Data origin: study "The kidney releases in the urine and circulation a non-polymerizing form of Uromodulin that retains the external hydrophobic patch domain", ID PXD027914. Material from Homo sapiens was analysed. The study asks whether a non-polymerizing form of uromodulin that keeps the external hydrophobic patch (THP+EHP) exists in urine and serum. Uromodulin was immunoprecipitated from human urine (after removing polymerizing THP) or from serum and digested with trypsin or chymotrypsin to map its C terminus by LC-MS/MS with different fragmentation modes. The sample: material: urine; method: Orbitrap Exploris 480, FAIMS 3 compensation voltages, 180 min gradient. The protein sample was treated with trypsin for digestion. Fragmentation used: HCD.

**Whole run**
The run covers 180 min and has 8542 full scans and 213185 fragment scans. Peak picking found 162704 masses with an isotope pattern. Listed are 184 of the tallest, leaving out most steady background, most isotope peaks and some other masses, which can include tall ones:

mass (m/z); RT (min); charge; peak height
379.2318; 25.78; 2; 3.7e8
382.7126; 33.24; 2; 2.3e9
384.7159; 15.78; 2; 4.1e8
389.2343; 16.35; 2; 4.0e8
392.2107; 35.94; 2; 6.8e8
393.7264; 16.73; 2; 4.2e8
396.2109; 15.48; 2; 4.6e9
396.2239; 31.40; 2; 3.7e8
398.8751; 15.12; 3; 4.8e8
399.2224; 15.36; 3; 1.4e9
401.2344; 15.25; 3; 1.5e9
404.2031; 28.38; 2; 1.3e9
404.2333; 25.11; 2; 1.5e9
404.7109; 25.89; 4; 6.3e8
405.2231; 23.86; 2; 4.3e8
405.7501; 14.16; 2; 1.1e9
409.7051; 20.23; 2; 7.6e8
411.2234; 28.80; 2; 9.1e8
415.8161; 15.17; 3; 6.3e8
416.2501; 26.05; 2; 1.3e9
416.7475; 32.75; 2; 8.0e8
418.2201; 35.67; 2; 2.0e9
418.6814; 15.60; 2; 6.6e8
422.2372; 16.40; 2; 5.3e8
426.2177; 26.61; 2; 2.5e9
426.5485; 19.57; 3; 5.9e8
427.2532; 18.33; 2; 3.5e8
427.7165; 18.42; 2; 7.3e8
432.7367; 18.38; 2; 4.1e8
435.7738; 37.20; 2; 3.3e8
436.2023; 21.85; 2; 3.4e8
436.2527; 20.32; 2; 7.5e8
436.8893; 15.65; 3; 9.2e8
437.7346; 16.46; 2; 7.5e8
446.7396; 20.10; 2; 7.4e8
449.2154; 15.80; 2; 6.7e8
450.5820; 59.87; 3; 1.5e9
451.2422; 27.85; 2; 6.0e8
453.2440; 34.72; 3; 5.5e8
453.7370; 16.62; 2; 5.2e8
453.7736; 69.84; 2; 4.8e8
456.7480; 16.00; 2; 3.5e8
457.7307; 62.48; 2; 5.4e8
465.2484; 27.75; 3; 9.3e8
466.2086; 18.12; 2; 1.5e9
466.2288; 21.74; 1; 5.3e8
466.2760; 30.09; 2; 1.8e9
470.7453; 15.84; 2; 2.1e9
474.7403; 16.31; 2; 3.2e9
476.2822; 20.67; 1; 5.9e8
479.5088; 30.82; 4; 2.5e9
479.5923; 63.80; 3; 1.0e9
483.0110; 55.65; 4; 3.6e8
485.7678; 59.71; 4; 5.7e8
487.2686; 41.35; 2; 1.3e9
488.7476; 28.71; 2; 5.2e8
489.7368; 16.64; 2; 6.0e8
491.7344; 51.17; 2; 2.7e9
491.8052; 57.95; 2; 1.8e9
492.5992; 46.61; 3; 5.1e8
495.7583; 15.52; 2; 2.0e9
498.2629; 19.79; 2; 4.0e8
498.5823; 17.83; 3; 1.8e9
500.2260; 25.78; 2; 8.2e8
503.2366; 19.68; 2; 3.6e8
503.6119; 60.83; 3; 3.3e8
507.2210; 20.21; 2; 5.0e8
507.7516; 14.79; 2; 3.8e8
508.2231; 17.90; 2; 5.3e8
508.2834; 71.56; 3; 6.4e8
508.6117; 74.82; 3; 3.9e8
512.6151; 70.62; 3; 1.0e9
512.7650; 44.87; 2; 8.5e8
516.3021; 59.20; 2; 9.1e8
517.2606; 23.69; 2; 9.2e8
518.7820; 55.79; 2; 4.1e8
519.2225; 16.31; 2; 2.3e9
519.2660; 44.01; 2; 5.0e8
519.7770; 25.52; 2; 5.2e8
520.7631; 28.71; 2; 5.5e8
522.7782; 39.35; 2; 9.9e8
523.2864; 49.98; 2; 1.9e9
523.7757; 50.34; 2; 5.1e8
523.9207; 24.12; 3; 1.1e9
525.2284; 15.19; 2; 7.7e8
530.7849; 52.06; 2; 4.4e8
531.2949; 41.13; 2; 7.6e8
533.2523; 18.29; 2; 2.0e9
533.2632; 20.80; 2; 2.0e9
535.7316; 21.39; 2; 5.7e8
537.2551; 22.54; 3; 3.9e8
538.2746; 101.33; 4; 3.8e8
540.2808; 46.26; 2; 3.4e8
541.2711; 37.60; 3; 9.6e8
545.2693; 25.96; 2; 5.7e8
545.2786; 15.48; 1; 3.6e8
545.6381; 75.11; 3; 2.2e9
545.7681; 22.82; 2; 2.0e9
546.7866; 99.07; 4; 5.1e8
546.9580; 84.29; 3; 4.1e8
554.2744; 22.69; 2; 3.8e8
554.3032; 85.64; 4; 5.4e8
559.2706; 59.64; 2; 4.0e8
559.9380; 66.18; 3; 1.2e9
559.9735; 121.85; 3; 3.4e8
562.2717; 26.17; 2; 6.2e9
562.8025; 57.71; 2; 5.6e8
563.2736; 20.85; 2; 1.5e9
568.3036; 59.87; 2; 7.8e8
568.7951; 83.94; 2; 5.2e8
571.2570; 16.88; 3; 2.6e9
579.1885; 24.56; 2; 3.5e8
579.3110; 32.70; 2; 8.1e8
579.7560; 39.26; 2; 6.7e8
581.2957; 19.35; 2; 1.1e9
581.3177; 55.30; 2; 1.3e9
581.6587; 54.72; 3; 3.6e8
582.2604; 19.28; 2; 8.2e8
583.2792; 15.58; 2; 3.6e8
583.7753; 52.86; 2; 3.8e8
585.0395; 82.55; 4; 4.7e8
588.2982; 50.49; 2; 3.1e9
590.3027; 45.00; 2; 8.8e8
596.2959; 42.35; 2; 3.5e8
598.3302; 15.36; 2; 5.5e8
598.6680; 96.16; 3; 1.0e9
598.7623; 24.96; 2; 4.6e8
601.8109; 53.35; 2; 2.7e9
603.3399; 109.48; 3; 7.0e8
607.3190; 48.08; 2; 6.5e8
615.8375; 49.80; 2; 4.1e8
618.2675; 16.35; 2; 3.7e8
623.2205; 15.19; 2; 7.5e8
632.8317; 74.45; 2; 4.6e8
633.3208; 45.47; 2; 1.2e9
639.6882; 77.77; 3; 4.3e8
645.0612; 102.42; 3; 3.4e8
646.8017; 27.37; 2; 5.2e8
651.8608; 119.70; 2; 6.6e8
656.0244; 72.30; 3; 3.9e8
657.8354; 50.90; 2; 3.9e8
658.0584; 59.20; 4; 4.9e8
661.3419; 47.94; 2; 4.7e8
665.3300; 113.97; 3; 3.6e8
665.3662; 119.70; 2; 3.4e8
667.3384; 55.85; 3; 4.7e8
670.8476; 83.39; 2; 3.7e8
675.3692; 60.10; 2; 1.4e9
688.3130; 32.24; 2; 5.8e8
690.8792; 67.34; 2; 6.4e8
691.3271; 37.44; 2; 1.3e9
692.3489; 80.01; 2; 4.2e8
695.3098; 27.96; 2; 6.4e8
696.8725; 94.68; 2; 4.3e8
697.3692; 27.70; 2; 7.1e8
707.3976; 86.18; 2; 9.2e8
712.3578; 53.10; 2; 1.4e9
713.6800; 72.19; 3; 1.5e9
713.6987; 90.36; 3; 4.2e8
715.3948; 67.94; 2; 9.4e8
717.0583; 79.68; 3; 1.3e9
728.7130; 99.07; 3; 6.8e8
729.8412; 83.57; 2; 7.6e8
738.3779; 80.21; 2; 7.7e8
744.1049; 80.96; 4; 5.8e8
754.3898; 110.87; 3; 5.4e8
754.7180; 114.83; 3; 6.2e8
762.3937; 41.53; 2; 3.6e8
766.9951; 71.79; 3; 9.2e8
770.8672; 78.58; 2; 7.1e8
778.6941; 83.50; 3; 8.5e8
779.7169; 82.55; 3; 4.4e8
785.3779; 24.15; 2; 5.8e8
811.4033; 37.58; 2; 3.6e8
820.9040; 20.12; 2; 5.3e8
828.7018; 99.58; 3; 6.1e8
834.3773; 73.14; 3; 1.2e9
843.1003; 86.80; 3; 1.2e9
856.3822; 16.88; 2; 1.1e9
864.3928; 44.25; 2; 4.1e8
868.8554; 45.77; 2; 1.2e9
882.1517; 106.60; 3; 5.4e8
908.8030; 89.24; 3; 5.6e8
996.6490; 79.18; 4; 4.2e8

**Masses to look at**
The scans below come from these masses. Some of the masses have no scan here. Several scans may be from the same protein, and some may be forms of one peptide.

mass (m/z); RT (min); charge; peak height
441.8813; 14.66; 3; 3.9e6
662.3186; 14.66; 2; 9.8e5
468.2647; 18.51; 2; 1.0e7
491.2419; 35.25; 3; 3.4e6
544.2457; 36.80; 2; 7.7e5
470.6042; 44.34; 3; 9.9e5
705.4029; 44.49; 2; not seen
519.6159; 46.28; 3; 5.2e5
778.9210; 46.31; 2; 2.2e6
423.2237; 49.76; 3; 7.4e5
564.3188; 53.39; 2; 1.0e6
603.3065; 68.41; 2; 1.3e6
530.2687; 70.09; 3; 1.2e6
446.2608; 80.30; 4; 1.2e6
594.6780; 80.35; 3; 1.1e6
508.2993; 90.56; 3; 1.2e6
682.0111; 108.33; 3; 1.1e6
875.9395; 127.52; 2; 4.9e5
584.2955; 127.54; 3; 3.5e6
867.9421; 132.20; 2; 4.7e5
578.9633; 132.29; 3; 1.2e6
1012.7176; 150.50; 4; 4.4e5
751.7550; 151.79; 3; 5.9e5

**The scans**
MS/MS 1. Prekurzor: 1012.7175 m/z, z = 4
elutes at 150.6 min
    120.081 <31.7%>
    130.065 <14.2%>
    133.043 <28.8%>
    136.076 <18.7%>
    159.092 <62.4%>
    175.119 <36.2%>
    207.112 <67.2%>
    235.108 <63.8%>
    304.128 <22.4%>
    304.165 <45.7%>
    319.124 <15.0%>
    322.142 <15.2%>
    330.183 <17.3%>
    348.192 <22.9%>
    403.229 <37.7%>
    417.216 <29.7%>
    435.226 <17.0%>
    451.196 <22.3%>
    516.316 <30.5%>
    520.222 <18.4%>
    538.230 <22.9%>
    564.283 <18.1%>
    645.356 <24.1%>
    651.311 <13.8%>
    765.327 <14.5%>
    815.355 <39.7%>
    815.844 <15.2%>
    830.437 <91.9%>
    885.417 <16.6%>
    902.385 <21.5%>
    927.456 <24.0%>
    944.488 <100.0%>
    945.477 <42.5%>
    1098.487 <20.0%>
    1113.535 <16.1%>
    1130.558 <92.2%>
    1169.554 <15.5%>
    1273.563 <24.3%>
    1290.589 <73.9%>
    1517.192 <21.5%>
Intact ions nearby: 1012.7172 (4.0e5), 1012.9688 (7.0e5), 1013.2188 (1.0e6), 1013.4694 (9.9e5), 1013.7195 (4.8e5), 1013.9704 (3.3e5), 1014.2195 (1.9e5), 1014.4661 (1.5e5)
Peptide matches: {"SFISFYSALPGYIC[+57.0215]SHSPVAEN[+0.9840]DTLC[+57.0215]WNGQELVER": 0.85}
From: Glypican-3 (GPC3, P51654)
Assignments: 944.488 is y8+, 1130.558 is y9+, 830.437 is y7+, 1290.589 is y10+, 207.112 is a2+, 235.108 is b2+, 159.092 is imm(W), 304.165 is y2+, 403.229 is y3+, 175.119 is y1+, 120.081 is imm(F), 516.316 is y4+, 417.216 is b4-H2O+, 133.043 is imm(C(cam)), 1273.563 is y10-NH3+, 645.356 is y5+, 927.456 is y8-NH3+, 348.192 is b3+, 304.128 is internal YSA-H2O, 136.076 is imm(Y), 564.283 is b5-H2O+, 330.183 is b3-H2O+, 435.226 is b4+, 885.417 is b8-H2O+, 1113.535 is y9-NH3+, 322.142 is internal YSA

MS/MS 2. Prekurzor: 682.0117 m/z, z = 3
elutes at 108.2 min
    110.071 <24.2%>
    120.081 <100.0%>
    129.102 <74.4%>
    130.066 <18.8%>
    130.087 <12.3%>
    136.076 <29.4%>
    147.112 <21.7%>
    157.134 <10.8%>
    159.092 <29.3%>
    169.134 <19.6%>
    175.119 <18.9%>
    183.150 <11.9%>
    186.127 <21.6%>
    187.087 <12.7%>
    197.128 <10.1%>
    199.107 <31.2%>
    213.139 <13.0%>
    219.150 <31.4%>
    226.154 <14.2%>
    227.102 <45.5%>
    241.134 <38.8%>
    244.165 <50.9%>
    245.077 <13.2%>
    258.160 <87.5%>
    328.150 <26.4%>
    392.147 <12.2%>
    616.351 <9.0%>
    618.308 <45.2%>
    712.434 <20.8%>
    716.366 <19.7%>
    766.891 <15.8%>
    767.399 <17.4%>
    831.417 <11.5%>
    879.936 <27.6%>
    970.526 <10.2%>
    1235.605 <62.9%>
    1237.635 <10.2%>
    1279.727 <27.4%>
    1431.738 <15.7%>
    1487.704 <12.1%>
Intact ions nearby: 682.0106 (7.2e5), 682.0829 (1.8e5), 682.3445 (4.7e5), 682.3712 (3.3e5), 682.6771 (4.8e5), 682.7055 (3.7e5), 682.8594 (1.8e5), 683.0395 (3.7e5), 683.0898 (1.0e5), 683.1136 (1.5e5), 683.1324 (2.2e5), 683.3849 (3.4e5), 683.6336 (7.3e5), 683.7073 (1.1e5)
Peptide matches: {"WVPETPVPGSDLQVC[+57.0215]LPK, carrying a sodium ion in place of a proton (+21.982 Da) at an undetermined site": 0.40}
From: Glypican-3 (GPC3, P51654), if the peptide is right
Assignments: 258.160 is a2+, 129.102 is y1-H2O+, 1235.605 is y11+, 244.165 is y2+, 618.308 is y11++, 159.092 is imm(W), 879.936 is y16++, 328.150 is internal PET, 147.112 is y1+, 716.366 is y13++, 767.399 is y14++ isotope, 766.891 is y14++, 1431.738 is y13+, 226.154 is y2-H2O+, 130.087 is y1-NH3+, 831.417 is y15++, 616.351 is y5+

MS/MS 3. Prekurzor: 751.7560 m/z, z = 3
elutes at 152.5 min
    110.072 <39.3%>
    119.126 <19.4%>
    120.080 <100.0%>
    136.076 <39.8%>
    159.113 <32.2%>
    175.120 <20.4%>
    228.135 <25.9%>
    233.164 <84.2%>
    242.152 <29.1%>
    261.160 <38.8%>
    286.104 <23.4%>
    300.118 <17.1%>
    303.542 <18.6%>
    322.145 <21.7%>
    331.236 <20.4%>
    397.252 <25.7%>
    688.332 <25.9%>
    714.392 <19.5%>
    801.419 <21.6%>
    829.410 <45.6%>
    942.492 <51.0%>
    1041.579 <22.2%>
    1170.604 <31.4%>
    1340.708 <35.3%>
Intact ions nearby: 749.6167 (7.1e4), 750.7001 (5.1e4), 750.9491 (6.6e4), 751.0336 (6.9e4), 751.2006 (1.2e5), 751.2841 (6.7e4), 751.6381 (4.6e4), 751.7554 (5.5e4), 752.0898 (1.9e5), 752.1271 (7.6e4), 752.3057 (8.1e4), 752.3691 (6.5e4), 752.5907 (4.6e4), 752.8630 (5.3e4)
Peptide matches: {"IFLQALNLGIEVIN[+0.9840]TTDHLK": 0.90}
From: Glypican-3 (GPC3, P51654)
Assignments: 120.080 is imm(F), 233.164 is a2+, 942.492 is y8+, 829.410 is y7+, 110.072 is imm(H), 261.160 is b2+, 1340.708 is y12+, 1170.604 is y10+, 242.152 is internal LQ, 228.135 is internal LN

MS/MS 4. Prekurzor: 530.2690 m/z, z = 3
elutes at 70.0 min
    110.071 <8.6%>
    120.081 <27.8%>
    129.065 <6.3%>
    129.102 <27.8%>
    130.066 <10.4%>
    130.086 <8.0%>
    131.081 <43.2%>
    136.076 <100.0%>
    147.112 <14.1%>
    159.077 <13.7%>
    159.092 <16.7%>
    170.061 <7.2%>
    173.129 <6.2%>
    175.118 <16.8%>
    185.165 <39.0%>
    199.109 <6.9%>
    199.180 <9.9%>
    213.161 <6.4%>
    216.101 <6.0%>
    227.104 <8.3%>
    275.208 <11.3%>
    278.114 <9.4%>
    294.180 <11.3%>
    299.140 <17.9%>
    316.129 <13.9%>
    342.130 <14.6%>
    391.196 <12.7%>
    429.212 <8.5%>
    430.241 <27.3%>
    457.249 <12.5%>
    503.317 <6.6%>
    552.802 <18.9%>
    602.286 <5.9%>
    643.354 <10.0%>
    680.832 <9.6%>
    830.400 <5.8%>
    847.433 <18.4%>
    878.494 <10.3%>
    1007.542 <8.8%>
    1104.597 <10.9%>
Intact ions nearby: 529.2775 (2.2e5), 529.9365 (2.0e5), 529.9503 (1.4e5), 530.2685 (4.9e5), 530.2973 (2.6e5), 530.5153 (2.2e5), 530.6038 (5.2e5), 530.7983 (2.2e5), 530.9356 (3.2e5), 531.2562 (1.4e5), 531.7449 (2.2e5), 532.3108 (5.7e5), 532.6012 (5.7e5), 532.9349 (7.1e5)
Peptide matches: {"SAYYPEDLFIDKK": 0.99}
From: Glypican-3 (GPC3, P51654)
Assignments: 136.076 is imm(Y), 131.081 is a2+, 120.081 is imm(F), 129.102 is y1-H2O+, 552.802 is y9++, 342.130 is internal PED, 147.112 is y1+, 159.077 is b2+, 275.208 is y2+, 1104.597 is y9+, 878.494 is y7+, 1007.542 is y8+, 227.104 is internal PE, 130.086 is y1-NH3+, 199.109 is internal PE-CO, 503.317 is y4+, 602.286 is internal PEDLF

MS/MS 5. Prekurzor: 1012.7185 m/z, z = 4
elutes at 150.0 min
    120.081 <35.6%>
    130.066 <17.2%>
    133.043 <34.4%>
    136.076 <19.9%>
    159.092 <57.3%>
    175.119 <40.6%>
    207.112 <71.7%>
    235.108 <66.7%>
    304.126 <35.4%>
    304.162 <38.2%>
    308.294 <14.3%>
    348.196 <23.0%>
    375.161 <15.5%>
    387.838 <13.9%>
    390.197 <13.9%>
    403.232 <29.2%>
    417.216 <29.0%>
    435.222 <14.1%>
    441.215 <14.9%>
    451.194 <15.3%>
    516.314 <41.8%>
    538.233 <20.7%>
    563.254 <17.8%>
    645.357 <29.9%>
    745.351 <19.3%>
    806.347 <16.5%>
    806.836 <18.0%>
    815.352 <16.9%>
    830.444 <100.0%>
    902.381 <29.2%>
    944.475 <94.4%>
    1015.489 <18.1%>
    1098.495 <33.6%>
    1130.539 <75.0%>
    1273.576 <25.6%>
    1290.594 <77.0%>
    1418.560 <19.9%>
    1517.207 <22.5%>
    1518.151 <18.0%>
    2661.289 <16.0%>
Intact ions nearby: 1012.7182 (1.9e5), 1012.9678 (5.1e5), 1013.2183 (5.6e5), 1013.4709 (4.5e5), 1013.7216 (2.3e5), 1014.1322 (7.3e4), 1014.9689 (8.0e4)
The same precursor as scan 1. Recurring here: that scan's y2+, y3+, y4+, y5+, y7+, y8+, y9+ and y10+.
Peptide matches: {"SFISFYSALPGYIC[+57.0215]SHSPVAEN[+0.9840]DTLC[+57.0215]WNGQELVER": 0.85}
From: Glypican-3 (GPC3, P51654)
Assignments: 830.444 is y7+, 944.475 is y8+, 1290.594 is y10+, 1130.539 is y9+, 207.112 is a2+, 235.108 is b2+, 159.092 is imm(W), 516.314 is y4+, 175.119 is y1+, 304.162 is y2+, 120.081 is imm(F), 133.043 is imm(C(cam)), 645.357 is y5+, 403.232 is y3+, 417.216 is b4-H2O+, 1273.576 is y10-NH3+, 348.196 is b3+, 136.076 is imm(Y), 745.351 is b6+, 435.222 is b4+

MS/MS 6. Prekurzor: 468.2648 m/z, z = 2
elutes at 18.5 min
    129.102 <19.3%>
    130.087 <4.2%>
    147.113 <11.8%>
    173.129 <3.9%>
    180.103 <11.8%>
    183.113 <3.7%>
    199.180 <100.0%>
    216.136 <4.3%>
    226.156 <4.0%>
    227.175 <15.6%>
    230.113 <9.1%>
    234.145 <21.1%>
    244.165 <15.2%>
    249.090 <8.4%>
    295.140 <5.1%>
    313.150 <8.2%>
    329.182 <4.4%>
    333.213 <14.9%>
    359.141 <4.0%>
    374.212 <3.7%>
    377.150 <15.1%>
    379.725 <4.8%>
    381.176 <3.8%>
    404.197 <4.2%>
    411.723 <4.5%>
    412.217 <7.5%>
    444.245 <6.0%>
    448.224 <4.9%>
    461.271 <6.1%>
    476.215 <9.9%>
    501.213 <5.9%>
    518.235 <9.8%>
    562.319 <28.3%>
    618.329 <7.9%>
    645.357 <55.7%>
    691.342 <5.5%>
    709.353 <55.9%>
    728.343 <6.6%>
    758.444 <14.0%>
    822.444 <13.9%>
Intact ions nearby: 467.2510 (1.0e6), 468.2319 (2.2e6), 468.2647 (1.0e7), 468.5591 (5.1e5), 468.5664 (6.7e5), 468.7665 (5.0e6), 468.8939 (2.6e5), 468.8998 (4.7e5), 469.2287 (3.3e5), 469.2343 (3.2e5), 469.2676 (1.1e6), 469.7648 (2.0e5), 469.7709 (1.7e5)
Peptide matches: {"LIM[+15.9949]TQVSK": 0.99}
From: Glypican-3 (GPC3, P51654)
Assignments: 199.180 is a2+, 709.353 is y6+, 645.357 is y6-CH4SO+, 562.319 is y5+, 234.145 is y2+, 129.102 is y1-H2O+, 227.175 is b2+, 377.150 is internal M[+15.9949]TQ, 333.213 is y3+, 758.444 is y7-CH4SO+, 822.444 is y7+, 147.113 is y1+, 476.215 is internal M[+15.9949]TQV, 230.113 is internal TQ, 249.090 is internal M[+15.9949]T, 461.271 is y4+, 444.245 is y4-NH3+, 691.342 is y6-H2O+, 379.725 is y7-CH4SO++, 411.723 is y7++, 329.182 is internal TQV, 216.136 is y2-H2O+, 130.087 is y1-NH3+, 359.141 is internal M[+15.9949]TQ-H2O, 374.212 is b3+

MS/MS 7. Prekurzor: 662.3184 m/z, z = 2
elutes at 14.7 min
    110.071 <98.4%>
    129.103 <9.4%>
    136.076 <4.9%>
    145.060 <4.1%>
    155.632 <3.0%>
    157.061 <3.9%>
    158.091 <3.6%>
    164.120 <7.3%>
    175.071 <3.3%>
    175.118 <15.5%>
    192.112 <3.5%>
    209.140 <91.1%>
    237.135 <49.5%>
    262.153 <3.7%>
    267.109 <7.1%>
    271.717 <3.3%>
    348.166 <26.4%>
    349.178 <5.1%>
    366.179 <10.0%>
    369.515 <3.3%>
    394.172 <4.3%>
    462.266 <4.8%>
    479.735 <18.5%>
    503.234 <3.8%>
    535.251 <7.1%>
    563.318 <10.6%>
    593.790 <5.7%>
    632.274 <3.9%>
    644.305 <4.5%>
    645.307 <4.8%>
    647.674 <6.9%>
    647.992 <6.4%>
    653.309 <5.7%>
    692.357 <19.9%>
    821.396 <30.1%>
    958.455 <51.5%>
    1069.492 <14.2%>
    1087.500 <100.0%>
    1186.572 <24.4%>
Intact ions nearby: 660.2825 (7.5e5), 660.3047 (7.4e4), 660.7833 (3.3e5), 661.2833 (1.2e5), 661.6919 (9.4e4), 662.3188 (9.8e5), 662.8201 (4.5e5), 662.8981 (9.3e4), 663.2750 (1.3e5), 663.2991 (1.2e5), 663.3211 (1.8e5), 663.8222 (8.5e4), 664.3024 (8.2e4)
Peptide matches: {"HVEHEETLSSR": 0.99}
From: Glypican-3 (GPC3, P51654)
Assignments: 1087.500 is y9+, 110.071 is imm(H), 209.140 is a2+, 958.455 is y8+, 237.135 is b2+, 821.396 is y7+, 348.166 is b3-H2O+, 1186.572 is y10+, 692.357 is y6+, 479.735 is y8++, 175.118 is y1+, 1069.492 is y9-H2O+, 563.318 is y5+, 366.179 is b3+, 535.251 is y9-H2O++, 267.109 is internal EH, 653.309 is precursor-H2O++, 593.790 is y10++, 349.178 is y3+, 462.266 is y4+, 632.274 is b5+, 157.061 is internal SS-H2O, 503.234 is b4+, 262.153 is y2+, 158.091 is y1-NH3+, 175.071 is internal SS

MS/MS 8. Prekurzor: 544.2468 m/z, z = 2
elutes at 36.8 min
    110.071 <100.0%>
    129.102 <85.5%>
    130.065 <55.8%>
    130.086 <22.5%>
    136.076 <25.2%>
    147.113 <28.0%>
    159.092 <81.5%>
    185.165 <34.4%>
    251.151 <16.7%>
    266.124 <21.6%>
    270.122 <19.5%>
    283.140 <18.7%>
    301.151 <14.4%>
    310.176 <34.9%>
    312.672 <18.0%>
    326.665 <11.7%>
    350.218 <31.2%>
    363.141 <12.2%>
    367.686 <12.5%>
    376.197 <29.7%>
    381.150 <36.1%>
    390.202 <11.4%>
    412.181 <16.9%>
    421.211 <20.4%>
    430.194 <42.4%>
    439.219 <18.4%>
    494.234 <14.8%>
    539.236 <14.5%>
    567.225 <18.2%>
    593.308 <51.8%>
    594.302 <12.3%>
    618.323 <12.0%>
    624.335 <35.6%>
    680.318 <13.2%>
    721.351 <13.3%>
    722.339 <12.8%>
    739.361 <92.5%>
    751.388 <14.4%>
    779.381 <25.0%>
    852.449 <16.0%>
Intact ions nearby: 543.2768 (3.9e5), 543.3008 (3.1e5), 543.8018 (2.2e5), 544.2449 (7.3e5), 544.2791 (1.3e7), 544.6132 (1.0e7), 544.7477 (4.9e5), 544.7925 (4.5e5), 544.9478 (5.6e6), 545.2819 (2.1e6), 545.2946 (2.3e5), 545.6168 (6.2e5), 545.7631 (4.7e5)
Peptide matches: unassigned

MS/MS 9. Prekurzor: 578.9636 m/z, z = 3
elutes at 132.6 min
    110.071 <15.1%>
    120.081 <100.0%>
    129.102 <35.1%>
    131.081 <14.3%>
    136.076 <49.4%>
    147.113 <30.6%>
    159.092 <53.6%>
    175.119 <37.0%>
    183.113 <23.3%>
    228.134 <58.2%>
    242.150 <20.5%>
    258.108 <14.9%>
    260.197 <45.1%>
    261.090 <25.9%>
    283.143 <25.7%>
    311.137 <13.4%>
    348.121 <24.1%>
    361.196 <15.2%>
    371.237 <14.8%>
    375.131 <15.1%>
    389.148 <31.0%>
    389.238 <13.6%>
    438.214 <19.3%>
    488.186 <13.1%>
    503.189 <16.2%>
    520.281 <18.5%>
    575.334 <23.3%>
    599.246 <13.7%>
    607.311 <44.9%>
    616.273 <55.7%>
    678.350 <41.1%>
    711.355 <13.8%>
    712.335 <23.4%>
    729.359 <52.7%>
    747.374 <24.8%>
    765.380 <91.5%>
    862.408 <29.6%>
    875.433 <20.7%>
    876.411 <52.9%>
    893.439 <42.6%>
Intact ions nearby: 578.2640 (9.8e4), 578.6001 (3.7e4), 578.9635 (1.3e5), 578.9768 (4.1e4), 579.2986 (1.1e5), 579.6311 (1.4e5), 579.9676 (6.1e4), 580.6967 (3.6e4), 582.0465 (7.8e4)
Peptide matches: {"LNMEQLLQSASMELK": 0.99}
From: Glypican-3 (GPC3, P51654)
Assignments: 765.380 is y7+, 228.134 is b2+, 616.273 is b5+, 876.411 is y8-NH3+, 729.359 is b6+, 260.197 is y2+, 607.311 is y5+, 893.439 is y8+, 678.350 is y6+, 129.102 is y1-H2O+, 389.148 is internal MEQ, 147.113 is y1+, 261.090 is internal ME, 747.374 is y7-H2O+, 348.121 is internal SME, 712.335 is b6-NH3+, 875.433 is y8-H2O+, 242.150 is internal QL, 438.214 is y8-H2O++, 520.281 is y4+, 503.189 is internal NMEQ, 375.131 is internal NME, 258.108 is internal EQ, 711.355 is b6-H2O+, 599.246 is b5-NH3+, 389.238 is y3+

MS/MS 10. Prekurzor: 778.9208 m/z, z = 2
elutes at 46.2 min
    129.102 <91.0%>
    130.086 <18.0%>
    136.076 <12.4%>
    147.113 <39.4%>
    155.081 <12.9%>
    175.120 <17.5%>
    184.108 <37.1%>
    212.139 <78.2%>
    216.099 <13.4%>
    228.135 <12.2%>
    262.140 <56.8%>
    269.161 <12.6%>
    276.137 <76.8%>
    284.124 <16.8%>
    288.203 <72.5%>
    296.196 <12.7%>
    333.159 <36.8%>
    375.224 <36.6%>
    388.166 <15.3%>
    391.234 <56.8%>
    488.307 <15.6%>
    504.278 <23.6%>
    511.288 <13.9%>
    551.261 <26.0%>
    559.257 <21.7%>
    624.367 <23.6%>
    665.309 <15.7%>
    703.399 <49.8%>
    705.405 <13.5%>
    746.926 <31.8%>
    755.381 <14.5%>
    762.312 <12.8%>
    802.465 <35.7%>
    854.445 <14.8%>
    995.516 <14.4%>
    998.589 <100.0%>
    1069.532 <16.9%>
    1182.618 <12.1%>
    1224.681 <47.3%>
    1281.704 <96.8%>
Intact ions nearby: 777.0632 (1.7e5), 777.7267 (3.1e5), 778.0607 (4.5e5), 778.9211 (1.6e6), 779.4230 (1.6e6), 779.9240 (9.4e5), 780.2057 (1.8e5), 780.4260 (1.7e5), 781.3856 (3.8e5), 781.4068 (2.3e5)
Peptide matches: {"M[+15.9949]KGPEPVVSQIIDK": 0.99}
From: Glypican-3 (GPC3, P51654)
Assignments: 998.589 is y9+, 1281.704 is y12+, 129.102 is y1-H2O+, 212.139 is b2-CH4SO+, 276.137 is b2+, 262.140 is y2+, 703.399 is y6+, 1224.681 is y11+, 147.113 is y1+, 333.159 is b3+, 375.224 is y3+, 802.465 is y7+, 746.926 is precursor-CH4SO++, 624.367 is internal PVVSQI, 559.257 is b5+, 130.086 is y1-NH3+, 1069.532 is b10+, 284.124 is internal GPE, 488.307 is y4+, 854.445 is b8+, 755.381 is b7+, 511.288 is internal PVVSQ, 705.405 is y13++, 216.099 is internal SQ, 155.081 is internal GP, 296.196 is internal PVV, 269.161 is b3-CH4SO+, 1182.618 is b11+

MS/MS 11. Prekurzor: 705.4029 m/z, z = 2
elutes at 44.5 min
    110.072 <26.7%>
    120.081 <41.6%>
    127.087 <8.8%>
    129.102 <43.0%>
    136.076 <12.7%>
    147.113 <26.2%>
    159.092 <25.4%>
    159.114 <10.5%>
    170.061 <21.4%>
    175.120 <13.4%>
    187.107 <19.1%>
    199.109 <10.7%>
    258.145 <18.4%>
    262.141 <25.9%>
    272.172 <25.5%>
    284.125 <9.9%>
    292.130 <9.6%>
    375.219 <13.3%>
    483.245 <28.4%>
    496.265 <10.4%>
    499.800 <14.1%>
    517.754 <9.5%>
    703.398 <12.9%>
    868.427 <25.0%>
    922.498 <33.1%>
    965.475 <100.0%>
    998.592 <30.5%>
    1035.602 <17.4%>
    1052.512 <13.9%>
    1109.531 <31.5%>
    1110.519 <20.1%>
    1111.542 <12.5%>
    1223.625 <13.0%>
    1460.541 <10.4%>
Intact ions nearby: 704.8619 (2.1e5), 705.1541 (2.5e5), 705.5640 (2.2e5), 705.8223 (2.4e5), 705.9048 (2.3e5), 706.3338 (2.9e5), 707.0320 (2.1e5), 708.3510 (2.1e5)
Against scan 10, this peptide measures about 147.04 Da lighter. The peaks in common include that scan's y1+, y2+, y3+, y6+ and y9+. Shifted by that mass: that scan's b10+ to 922.498 (b9+ here), b11+ to 1035.602 (b10+ here).
Peptide matches: {"KGPEPVVSQIIDK": 0.99}
From: Glypican-3 (GPC3, P51654)
Assignments: 129.102 is y1-H2O+, 922.498 is b9+, 998.592 is y9+, 147.113 is y1+, 262.141 is y2+, 1035.602 is b10+, 499.800 is y9++, 375.219 is y3+, 703.398 is y6+, 284.125 is internal GPE

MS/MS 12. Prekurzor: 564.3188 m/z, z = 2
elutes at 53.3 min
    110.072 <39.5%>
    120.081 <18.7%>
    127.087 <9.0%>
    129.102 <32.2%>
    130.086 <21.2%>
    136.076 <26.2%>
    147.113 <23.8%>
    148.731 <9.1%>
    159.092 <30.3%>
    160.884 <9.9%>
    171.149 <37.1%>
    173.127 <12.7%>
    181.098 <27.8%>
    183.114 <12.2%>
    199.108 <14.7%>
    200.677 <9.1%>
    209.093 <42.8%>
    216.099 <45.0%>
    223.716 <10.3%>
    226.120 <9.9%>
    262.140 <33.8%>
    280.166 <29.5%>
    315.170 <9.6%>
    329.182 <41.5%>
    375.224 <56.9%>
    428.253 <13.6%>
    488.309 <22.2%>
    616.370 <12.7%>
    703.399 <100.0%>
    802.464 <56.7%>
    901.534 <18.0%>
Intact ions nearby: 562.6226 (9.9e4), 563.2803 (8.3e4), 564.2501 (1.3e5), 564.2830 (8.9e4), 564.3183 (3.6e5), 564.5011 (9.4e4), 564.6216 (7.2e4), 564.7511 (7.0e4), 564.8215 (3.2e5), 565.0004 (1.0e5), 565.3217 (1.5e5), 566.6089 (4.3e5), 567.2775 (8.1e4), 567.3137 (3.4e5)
Relative to scan 11, this peptide measures about 282.17 Da lighter. Recurring here: scan 11's y1+, y2+, y3+ and y6+.
Peptide matches: {"EPVVSQIIDK": 0.99}
From: Glypican-3 (GPC3, P51654)
Assignments: 703.399 is y6+, 375.224 is y3+, 802.464 is y7+, 216.099 is internal SQ, 209.093 is b2-H2O+, 329.182 is internal SQI, 262.140 is y2+, 129.102 is y1-H2O+, 147.113 is y1+, 488.309 is y4+, 130.086 is y1-NH3+, 901.534 is y8+, 199.108 is a2+, 428.253 is internal VSQI, 616.370 is y5+

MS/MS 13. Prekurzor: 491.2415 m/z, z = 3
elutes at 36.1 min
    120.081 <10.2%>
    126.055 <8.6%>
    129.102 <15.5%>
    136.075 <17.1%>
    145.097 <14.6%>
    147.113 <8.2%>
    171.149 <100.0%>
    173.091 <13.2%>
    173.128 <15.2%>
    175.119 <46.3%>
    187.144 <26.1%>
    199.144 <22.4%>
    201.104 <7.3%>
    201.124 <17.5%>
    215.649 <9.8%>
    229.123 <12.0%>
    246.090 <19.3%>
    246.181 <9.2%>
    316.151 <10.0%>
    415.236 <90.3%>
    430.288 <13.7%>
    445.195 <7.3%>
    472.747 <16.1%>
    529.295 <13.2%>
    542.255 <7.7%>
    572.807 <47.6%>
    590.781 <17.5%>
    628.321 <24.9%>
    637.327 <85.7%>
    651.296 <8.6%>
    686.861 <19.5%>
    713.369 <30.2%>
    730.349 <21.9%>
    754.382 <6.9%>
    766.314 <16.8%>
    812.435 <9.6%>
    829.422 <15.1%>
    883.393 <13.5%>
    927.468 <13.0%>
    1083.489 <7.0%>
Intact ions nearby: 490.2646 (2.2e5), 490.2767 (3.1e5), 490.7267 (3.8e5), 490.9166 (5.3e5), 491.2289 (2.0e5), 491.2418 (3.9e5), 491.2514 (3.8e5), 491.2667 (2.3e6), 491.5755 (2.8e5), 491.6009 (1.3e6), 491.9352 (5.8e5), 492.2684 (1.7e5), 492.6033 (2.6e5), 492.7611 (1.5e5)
Peptide matches: {"PPPPPDATC[+57.0215]HQVR": 0.50}
From: Glypican-3 (GPC3, P51654), if the peptide is right
Assignments: 175.119 is y1+, 590.781 is y10++, 542.255 is y9++, 1083.489 is y9+

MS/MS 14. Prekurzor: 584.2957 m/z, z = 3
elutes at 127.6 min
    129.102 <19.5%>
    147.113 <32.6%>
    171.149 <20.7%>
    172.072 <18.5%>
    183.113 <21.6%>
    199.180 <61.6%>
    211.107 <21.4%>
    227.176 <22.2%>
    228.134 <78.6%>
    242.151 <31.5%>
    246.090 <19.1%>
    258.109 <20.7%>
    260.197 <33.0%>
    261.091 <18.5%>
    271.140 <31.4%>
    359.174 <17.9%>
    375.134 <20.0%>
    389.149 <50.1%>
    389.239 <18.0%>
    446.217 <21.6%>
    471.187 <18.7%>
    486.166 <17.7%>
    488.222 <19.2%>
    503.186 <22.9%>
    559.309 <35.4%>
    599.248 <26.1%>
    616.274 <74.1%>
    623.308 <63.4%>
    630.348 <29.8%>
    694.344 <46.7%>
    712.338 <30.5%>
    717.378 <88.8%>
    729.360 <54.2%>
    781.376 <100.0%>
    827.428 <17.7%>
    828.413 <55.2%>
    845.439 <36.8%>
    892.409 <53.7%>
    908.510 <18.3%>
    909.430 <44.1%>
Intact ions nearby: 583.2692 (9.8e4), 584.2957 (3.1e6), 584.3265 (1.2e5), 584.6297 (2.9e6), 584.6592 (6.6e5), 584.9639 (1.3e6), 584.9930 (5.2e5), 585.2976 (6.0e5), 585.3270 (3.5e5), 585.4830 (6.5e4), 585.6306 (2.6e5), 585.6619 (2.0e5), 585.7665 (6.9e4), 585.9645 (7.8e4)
Relative to scan 9, the neutral mass is about 16.00 Da heavier. The peaks in common include scan 9's b2+, b5+, b6+, y1+, y2+ and y3+. Moved by the same mass: that scan's y5+ to 623.308, y6+ to 694.344, y7+ to 781.376, y8+ to 909.430.
Peptide matches: {"LNMEQLLQSASM[+15.9949]ELK": 0.99}
From: Glypican-3 (GPC3, P51654)
Assignments: 781.376 is y7+, 717.378 is y7-CH4SO+, 228.134 is b2+, 616.274 is b5+, 623.308 is y5+, 199.180 is internal LL-CO, 729.360 is b6+, 892.409 is y8-NH3+, 389.149 is internal MEQ, 694.344 is y6+, 909.430 is y8+, 845.439 is y8-CH4SO+, 559.309 is y5-CH4SO+, 260.197 is y2+, 147.113 is y1+, 242.151 is internal QL, 712.338 is b6-NH3+, 630.348 is y6-CH4SO+, 599.248 is b5-NH3+, 227.176 is internal LL, 446.217 is y8-H2O++, 211.107 is b2-NH3+, 258.109 is internal EQ, 375.134 is internal NME, 129.102 is y1-H2O+, 488.222 is b4+, 246.090 is internal NM, 471.187 is b4-NH3+, 261.091 is internal ME, 389.239 is y3+, 359.174 is b3+

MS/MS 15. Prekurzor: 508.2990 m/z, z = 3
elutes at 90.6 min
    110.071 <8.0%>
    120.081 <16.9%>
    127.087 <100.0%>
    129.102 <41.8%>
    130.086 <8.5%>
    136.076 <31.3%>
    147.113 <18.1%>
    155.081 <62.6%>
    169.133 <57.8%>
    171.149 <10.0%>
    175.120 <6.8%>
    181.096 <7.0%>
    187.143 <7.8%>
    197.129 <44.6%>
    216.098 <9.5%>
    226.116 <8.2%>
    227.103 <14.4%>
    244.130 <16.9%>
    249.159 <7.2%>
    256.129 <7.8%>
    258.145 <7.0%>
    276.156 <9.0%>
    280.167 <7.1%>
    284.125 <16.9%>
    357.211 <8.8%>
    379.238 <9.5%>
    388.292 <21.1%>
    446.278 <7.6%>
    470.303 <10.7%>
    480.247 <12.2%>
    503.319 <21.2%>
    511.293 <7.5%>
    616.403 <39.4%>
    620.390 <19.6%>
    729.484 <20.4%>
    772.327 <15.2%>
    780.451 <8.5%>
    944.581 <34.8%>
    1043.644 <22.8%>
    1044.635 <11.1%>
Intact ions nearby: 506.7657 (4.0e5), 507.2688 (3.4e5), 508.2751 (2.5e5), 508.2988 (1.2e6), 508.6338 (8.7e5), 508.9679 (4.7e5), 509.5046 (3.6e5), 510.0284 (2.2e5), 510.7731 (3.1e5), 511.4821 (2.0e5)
Peptide matches: {"GPEPVVSQIIDKLK": 0.99}
From: Glypican-3 (GPC3, P51654)
Assignments: 127.087 is a2+, 155.081 is b2+, 169.133 is internal PV-CO, 197.129 is internal PV, 129.102 is y1-H2O+, 616.403 is y5+, 944.581 is y8+, 1043.644 is y9+, 503.319 is y4+, 388.292 is y3+, 729.484 is y6+, 620.390 is y11++, 147.113 is y1+, 244.130 is internal DK, 284.125 is b3+, 227.103 is internal PE, 480.247 is b5+, 216.098 is internal SQ, 357.211 is internal IDK, 130.086 is y1-NH3+, 256.129 is a3+

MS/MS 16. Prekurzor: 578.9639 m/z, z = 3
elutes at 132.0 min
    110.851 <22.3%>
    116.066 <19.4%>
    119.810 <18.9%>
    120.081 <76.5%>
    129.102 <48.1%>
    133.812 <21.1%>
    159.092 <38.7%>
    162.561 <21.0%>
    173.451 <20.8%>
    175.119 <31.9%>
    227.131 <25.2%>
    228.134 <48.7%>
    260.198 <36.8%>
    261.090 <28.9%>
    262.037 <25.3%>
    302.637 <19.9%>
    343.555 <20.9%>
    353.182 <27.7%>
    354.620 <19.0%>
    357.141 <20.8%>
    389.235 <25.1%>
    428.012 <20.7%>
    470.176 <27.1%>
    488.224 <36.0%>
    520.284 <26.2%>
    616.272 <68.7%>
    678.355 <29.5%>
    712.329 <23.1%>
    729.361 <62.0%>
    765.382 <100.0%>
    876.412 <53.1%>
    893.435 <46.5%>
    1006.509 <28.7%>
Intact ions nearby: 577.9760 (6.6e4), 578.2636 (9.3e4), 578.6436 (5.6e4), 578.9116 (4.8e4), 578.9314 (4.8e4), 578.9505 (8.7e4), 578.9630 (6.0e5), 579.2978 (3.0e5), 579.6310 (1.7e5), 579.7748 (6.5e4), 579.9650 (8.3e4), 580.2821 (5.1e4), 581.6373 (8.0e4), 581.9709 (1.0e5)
The same precursor as scan 9. Shared peaks include scan 9's b5+, b6+, y2+, y3+, y4+, y6+, y7+ and y8+.
Peptide matches: {"LNMEQLLQSASMELK": 0.99}
From: Glypican-3 (GPC3, P51654)
Assignments: 765.382 is y7+, 616.272 is b5+, 729.361 is b6+, 876.412 is y8-NH3+, 228.134 is b2+, 129.102 is y1-H2O+, 893.435 is y8+, 260.198 is y2+, 488.224 is b4+, 678.355 is y6+, 261.090 is internal ME, 1006.509 is y9+, 520.284 is y4+, 389.235 is y3+, 712.329 is b6-NH3+

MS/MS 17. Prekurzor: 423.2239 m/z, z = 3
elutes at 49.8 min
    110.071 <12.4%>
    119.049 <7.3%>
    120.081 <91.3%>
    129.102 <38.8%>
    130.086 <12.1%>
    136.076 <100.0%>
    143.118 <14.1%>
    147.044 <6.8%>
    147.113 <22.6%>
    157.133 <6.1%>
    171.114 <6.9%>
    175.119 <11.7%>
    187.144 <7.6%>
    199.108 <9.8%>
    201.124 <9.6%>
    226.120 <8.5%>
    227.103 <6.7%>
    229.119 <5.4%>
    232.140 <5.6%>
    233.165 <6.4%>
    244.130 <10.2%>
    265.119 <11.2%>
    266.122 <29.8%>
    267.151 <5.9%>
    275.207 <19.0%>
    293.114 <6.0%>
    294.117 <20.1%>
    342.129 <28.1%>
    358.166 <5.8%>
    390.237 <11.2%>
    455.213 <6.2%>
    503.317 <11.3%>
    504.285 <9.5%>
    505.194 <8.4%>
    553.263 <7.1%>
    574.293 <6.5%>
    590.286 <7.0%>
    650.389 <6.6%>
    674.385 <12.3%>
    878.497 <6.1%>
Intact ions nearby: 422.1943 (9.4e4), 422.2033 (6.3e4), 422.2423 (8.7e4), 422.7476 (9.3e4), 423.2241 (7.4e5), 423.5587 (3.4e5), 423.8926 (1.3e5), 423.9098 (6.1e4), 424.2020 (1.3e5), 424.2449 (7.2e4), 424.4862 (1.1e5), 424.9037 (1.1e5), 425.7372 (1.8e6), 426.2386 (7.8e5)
Compared with scan 4, this peptide measures about 321.14 Da lighter. Recurring here: scan 4's y1+, y2+, y4+ and y7+.
Peptide matches: {"YPEDLFIDKK": 0.99}
From: Glypican-3 (GPC3, P51654)
Assignments: 136.076 is imm(Y), 120.081 is imm(F), 129.102 is y1-H2O+, 342.129 is internal PED, 147.113 is y1+, 275.207 is y2+, 130.086 is y1-NH3+, 503.317 is y4+, 390.237 is y3+, 244.130 is internal DK, 199.108 is internal PE-CO, 201.124 is internal DL-CO, 505.194 is b4+, 227.103 is internal PE, 650.389 is y5+, 455.213 is internal PEDL, 878.497 is y7+, 229.119 is internal DL

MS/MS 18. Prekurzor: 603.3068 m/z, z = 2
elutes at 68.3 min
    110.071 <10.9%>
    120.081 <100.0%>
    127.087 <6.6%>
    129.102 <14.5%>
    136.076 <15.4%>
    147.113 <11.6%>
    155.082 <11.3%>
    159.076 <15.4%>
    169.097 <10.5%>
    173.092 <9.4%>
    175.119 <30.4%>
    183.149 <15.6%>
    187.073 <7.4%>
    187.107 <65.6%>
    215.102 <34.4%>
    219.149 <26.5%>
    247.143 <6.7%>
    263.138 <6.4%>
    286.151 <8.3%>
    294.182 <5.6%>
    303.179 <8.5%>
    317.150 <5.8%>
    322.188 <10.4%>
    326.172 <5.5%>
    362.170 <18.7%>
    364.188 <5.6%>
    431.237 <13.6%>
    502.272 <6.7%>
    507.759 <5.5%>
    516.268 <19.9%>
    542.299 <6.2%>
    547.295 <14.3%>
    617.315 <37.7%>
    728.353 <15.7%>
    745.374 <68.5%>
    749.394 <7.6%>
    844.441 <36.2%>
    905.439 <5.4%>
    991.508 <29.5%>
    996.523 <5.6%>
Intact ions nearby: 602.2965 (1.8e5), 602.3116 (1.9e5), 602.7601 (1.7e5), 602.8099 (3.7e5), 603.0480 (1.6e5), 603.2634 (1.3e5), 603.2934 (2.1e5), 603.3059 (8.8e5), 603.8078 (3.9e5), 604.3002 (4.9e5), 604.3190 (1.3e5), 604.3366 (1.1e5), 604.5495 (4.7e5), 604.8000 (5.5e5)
Peptide matches: {"DVFVQWQQR": 0.99}
Assignments: 120.081 is imm(F), 745.374 is y5+, 187.107 is a2+, 617.315 is y4+, 844.441 is y6+, 215.102 is b2+, 175.119 is y1+, 991.508 is y7+, 219.149 is internal VF-CO, 362.170 is b3+, 728.353 is y5-NH3+, 431.237 is y3+, 303.179 is y2+, 286.151 is y2-NH3+, 247.143 is internal VF

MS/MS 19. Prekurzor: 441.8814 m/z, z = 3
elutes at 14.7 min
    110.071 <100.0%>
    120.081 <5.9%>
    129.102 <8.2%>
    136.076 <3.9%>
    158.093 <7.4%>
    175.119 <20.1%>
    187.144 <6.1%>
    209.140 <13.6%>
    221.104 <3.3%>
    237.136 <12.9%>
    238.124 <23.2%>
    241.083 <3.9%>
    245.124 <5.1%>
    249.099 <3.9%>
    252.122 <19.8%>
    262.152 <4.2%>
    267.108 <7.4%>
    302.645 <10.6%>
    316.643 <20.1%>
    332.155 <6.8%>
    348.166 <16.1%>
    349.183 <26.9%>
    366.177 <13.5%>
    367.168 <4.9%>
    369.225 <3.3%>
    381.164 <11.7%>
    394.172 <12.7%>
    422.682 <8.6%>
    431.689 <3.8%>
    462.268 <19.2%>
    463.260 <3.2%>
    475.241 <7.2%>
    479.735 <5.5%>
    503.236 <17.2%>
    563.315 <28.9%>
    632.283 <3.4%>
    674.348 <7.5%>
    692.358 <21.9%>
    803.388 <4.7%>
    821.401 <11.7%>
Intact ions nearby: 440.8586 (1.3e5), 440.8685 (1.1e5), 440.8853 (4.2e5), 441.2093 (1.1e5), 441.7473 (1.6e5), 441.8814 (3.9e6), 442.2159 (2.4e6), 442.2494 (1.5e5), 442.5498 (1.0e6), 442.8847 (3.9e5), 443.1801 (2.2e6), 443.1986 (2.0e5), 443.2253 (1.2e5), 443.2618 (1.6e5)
The same neutral mass as scan 7, at another charge and at about the same time. The peaks in common include scan 7's y1+, y2+, y3+, y4+, y5+, y6+, y7+ and y8++.
Peptide matches: {"HVEHEETLSSR": 0.99}
From: Glypican-3 (GPC3, P51654)
Assignments: 110.071 is imm(H), 563.315 is y5+, 349.183 is y3+, 692.358 is y6+, 316.643 is b5++, 175.119 is y1+, 252.122 is b4++, 462.268 is y4+, 503.236 is b4+, 348.166 is b3-H2O+, 209.140 is a2+, 366.177 is b3+, 237.136 is b2+, 381.164 is b6++, 821.401 is y7+, 422.682 is b7-H2O++, 674.348 is y6-H2O+, 158.093 is y1-NH3+, 267.108 is internal EH, 475.241 is a4+, 332.155 is y3-NH3+, 479.735 is y8++, 245.124 is y2-NH3+, 803.388 is y7-H2O+, 262.152 is y2+, 249.099 is internal EH-H2O, 431.689 is b7++, 632.283 is b5+

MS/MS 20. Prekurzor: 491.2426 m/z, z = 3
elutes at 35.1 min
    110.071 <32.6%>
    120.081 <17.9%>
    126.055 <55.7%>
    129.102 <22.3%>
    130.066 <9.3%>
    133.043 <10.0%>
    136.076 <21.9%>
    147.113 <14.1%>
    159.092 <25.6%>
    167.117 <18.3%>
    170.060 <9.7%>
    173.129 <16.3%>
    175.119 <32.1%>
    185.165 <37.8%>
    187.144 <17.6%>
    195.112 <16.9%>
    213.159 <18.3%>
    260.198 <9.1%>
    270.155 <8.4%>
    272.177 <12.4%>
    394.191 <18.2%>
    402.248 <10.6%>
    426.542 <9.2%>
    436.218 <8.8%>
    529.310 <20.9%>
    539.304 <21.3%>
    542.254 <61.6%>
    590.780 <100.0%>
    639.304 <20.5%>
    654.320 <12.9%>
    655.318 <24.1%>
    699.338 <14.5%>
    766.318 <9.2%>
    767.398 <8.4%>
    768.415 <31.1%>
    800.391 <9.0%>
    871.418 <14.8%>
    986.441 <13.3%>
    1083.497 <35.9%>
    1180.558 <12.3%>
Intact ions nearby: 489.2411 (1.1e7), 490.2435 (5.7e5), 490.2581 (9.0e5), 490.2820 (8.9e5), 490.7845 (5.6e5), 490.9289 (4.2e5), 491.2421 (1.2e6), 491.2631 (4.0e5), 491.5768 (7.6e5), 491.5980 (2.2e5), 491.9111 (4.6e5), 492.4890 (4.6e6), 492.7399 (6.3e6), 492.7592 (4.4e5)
Peptide matches: {"PPPPPDATC[+57.0215]HQVR": 0.99}
From: Glypican-3 (GPC3, P51654)
Assignments: 590.780 is y10++, 542.254 is y9++, 1083.497 is y9+, 110.071 is imm(H), 175.119 is y1+, 539.304 is y4+, 639.304 is y11++, 167.117 is a2+, 394.191 is y10+++, 195.112 is b2+, 871.418 is y7+, 699.338 is y5+, 986.441 is y8+, 654.320 is b7-H2O+, 1180.558 is y10+, 402.248 is y3+, 133.043 is imm(C(cam)), 426.542 is y11+++, 800.391 is y6+, 436.218 is y7++, 270.155 is y4++

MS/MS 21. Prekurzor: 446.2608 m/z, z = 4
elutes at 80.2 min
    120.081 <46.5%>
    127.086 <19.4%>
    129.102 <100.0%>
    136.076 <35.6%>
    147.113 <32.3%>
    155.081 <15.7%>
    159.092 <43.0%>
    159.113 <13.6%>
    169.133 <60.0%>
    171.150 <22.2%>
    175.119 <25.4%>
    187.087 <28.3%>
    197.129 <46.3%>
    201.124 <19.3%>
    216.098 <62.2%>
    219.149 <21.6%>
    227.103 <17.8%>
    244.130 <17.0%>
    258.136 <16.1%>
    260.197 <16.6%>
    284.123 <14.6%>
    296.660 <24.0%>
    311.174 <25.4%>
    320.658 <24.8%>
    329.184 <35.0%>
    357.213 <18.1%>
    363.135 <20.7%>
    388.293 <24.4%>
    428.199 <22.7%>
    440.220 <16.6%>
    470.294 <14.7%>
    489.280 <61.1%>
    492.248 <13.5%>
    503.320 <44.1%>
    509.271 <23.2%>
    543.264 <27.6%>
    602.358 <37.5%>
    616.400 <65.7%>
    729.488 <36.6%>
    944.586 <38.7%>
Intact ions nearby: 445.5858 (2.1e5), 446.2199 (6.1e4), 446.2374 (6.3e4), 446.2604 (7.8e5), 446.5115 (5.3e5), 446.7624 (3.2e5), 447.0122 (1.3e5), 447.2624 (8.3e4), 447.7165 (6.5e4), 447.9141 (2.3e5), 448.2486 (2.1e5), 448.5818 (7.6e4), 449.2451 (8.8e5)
Compared with scan 15, this peptide measures about 259.14 Da heavier. Shared peaks include scan 15's y1+, y3+, y4+, y5+, y6+ and y8+. Shifted by that mass: that scan's b3+ to 543.264 (b5+ here).
Peptide matches: {"MKGPEPVVSQIIDKLK": 0.99}
From: Glypican-3 (GPC3, P51654)
Assignments: 129.102 is y1-H2O+, 616.400 is y5+, 503.320 is y4+, 944.586 is y8+, 729.488 is y6+, 329.184 is internal SQI, 147.113 is y1+, 543.264 is b5+, 311.174 is internal SQI-H2O, 320.658 is b6++, 388.293 is y3+, 357.213 is internal IDK, 260.197 is y2+, 284.123 is internal GPE

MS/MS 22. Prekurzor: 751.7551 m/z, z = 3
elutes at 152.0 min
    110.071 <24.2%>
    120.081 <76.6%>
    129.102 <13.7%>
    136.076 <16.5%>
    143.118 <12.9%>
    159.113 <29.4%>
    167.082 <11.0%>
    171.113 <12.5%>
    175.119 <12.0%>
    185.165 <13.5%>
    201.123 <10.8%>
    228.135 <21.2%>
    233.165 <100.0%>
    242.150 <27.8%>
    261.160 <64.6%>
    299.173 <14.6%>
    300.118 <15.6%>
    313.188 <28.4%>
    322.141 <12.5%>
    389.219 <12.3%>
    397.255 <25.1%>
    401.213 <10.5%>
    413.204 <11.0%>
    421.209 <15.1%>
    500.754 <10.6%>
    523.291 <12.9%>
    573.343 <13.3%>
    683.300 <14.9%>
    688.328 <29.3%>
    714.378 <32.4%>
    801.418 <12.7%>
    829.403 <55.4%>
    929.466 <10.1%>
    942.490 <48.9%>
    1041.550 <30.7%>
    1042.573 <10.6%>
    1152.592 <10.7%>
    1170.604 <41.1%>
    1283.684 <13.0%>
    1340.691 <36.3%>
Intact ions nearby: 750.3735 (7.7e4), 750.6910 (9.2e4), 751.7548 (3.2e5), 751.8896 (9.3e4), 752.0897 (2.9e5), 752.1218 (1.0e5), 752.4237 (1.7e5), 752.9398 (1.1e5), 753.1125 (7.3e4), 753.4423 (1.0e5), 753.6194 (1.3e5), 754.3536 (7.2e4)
Same precursor as scan 3. Recurring here: that scan's b2+, y7+, y8+, y10+ and y12+.
Peptide matches: {"IFLQALNLGIEVIN[+0.9840]TTDHLK": 0.99}
From: Glypican-3 (GPC3, P51654)
Assignments: 233.165 is a2+, 120.081 is imm(F), 261.160 is b2+, 829.403 is y7+, 942.490 is y8+, 1170.604 is y10+, 1340.691 is y12+, 714.378 is y6+, 1041.550 is y9+, 313.188 is internal LQA, 242.150 is internal LQ, 397.255 is y3+, 110.071 is imm(H), 228.135 is internal LN, 299.173 is internal ALN, 129.102 is y1-H2O+, 573.343 is b5+, 1283.684 is y11+, 143.118 is internal LG-CO, 171.113 is internal LG, 389.219 is internal FLQ, 1152.592 is y10-H2O+

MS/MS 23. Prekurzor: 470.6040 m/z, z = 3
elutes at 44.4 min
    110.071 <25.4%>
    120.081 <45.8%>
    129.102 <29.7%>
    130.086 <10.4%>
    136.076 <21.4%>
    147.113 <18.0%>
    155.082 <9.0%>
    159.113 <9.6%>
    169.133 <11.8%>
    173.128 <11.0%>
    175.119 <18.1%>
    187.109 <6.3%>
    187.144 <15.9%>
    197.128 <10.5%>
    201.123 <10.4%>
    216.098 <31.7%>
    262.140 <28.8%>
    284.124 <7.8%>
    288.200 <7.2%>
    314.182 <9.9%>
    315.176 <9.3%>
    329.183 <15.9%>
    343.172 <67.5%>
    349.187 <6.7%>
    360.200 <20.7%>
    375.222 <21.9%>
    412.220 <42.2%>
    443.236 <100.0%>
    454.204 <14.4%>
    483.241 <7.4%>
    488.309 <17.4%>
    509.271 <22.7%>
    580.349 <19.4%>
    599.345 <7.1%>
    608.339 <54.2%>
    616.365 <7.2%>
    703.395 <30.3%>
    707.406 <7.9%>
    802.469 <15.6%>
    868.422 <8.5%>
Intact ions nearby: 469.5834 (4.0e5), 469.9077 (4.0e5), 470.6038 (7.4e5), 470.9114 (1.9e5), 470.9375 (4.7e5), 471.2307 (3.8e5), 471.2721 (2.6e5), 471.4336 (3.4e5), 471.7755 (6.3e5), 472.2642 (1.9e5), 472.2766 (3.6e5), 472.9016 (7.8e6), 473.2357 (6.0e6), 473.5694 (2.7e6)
The same neutral mass as scan 11, at another charge and at about the same time. Recurring here: scan 11's y1+, y2+, y3+ and y6+.
Peptide matches: {"KGPEPVVSQIIDK": 0.99}
From: Glypican-3 (GPC3, P51654)
Assignments: 608.339 is b6+, 412.220 is b4+, 703.395 is y6+, 129.102 is y1-H2O+, 262.140 is y2+, 509.271 is b5+, 375.222 is y3+, 147.113 is y1+, 488.309 is y4+, 329.183 is internal SQI, 802.469 is y7+, 130.086 is y1-NH3+, 707.406 is b7+, 284.124 is internal GPE, 616.365 is y5+, 599.345 is y5-NH3+

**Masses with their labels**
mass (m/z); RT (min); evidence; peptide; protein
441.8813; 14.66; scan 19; HVEHEETLSSR; GPC3
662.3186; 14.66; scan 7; HVEHEETLSSR; GPC3
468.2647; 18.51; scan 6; LIM[+15.9949]TQVSK; GPC3
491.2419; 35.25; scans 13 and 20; PPPPPDATC[+57.0215]HQVR; GPC3
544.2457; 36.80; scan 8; not assigned; -
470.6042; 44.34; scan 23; KGPEPVVSQIIDK; GPC3
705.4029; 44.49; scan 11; KGPEPVVSQIIDK; GPC3
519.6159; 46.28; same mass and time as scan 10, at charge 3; M[+15.9949]KGPEPVVSQIIDK; GPC3
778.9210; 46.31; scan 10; M[+15.9949]KGPEPVVSQIIDK; GPC3
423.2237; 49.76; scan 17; YPEDLFIDKK; GPC3
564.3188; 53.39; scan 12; EPVVSQIIDK; GPC3
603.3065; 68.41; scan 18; DVFVQWQQR; -
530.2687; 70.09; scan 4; SAYYPEDLFIDKK; GPC3
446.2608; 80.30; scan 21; MKGPEPVVSQIIDKLK; GPC3
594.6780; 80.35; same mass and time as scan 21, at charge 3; MKGPEPVVSQIIDKLK; GPC3
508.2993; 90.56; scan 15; GPEPVVSQIIDKLK; GPC3
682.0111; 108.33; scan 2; WVPETPVPGSDLQVC[+57.0215]LPK with a sodium ion in place of a proton (+21.982 Da) (unlocalised) (only a guess); GPC3, if the peptide is right
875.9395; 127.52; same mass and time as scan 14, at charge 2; LNMEQLLQSASM[+15.9949]ELK; GPC3
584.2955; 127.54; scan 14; LNMEQLLQSASM[+15.9949]ELK; GPC3
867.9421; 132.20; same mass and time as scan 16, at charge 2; LNMEQLLQSASMELK; GPC3
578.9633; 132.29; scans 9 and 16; LNMEQLLQSASMELK; GPC3
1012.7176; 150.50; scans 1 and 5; SFISFYSALPGYIC[+57.0215]SHSPVAEN[+0.9840]DTLC[+57.0215]WNGQELVER; GPC3
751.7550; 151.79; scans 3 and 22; IFLQALNLGIEVIN[+0.9840]TTDHLK; GPC3

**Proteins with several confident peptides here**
- Scans 1, 3, 4, 5, 6, 7, 9, 10, 11, 12, 14, 15, 16, 17, 19, 20, 21, 22 and 23: 13 peptides of Glypican-3 (GPC3, P51654). These scans cover residues 27-39, 87-101, 214-221, 228-247, 359-371, 377-387, 397-431 and 452-467 of its 580 residues. Scans 2 and 13 may belong here too.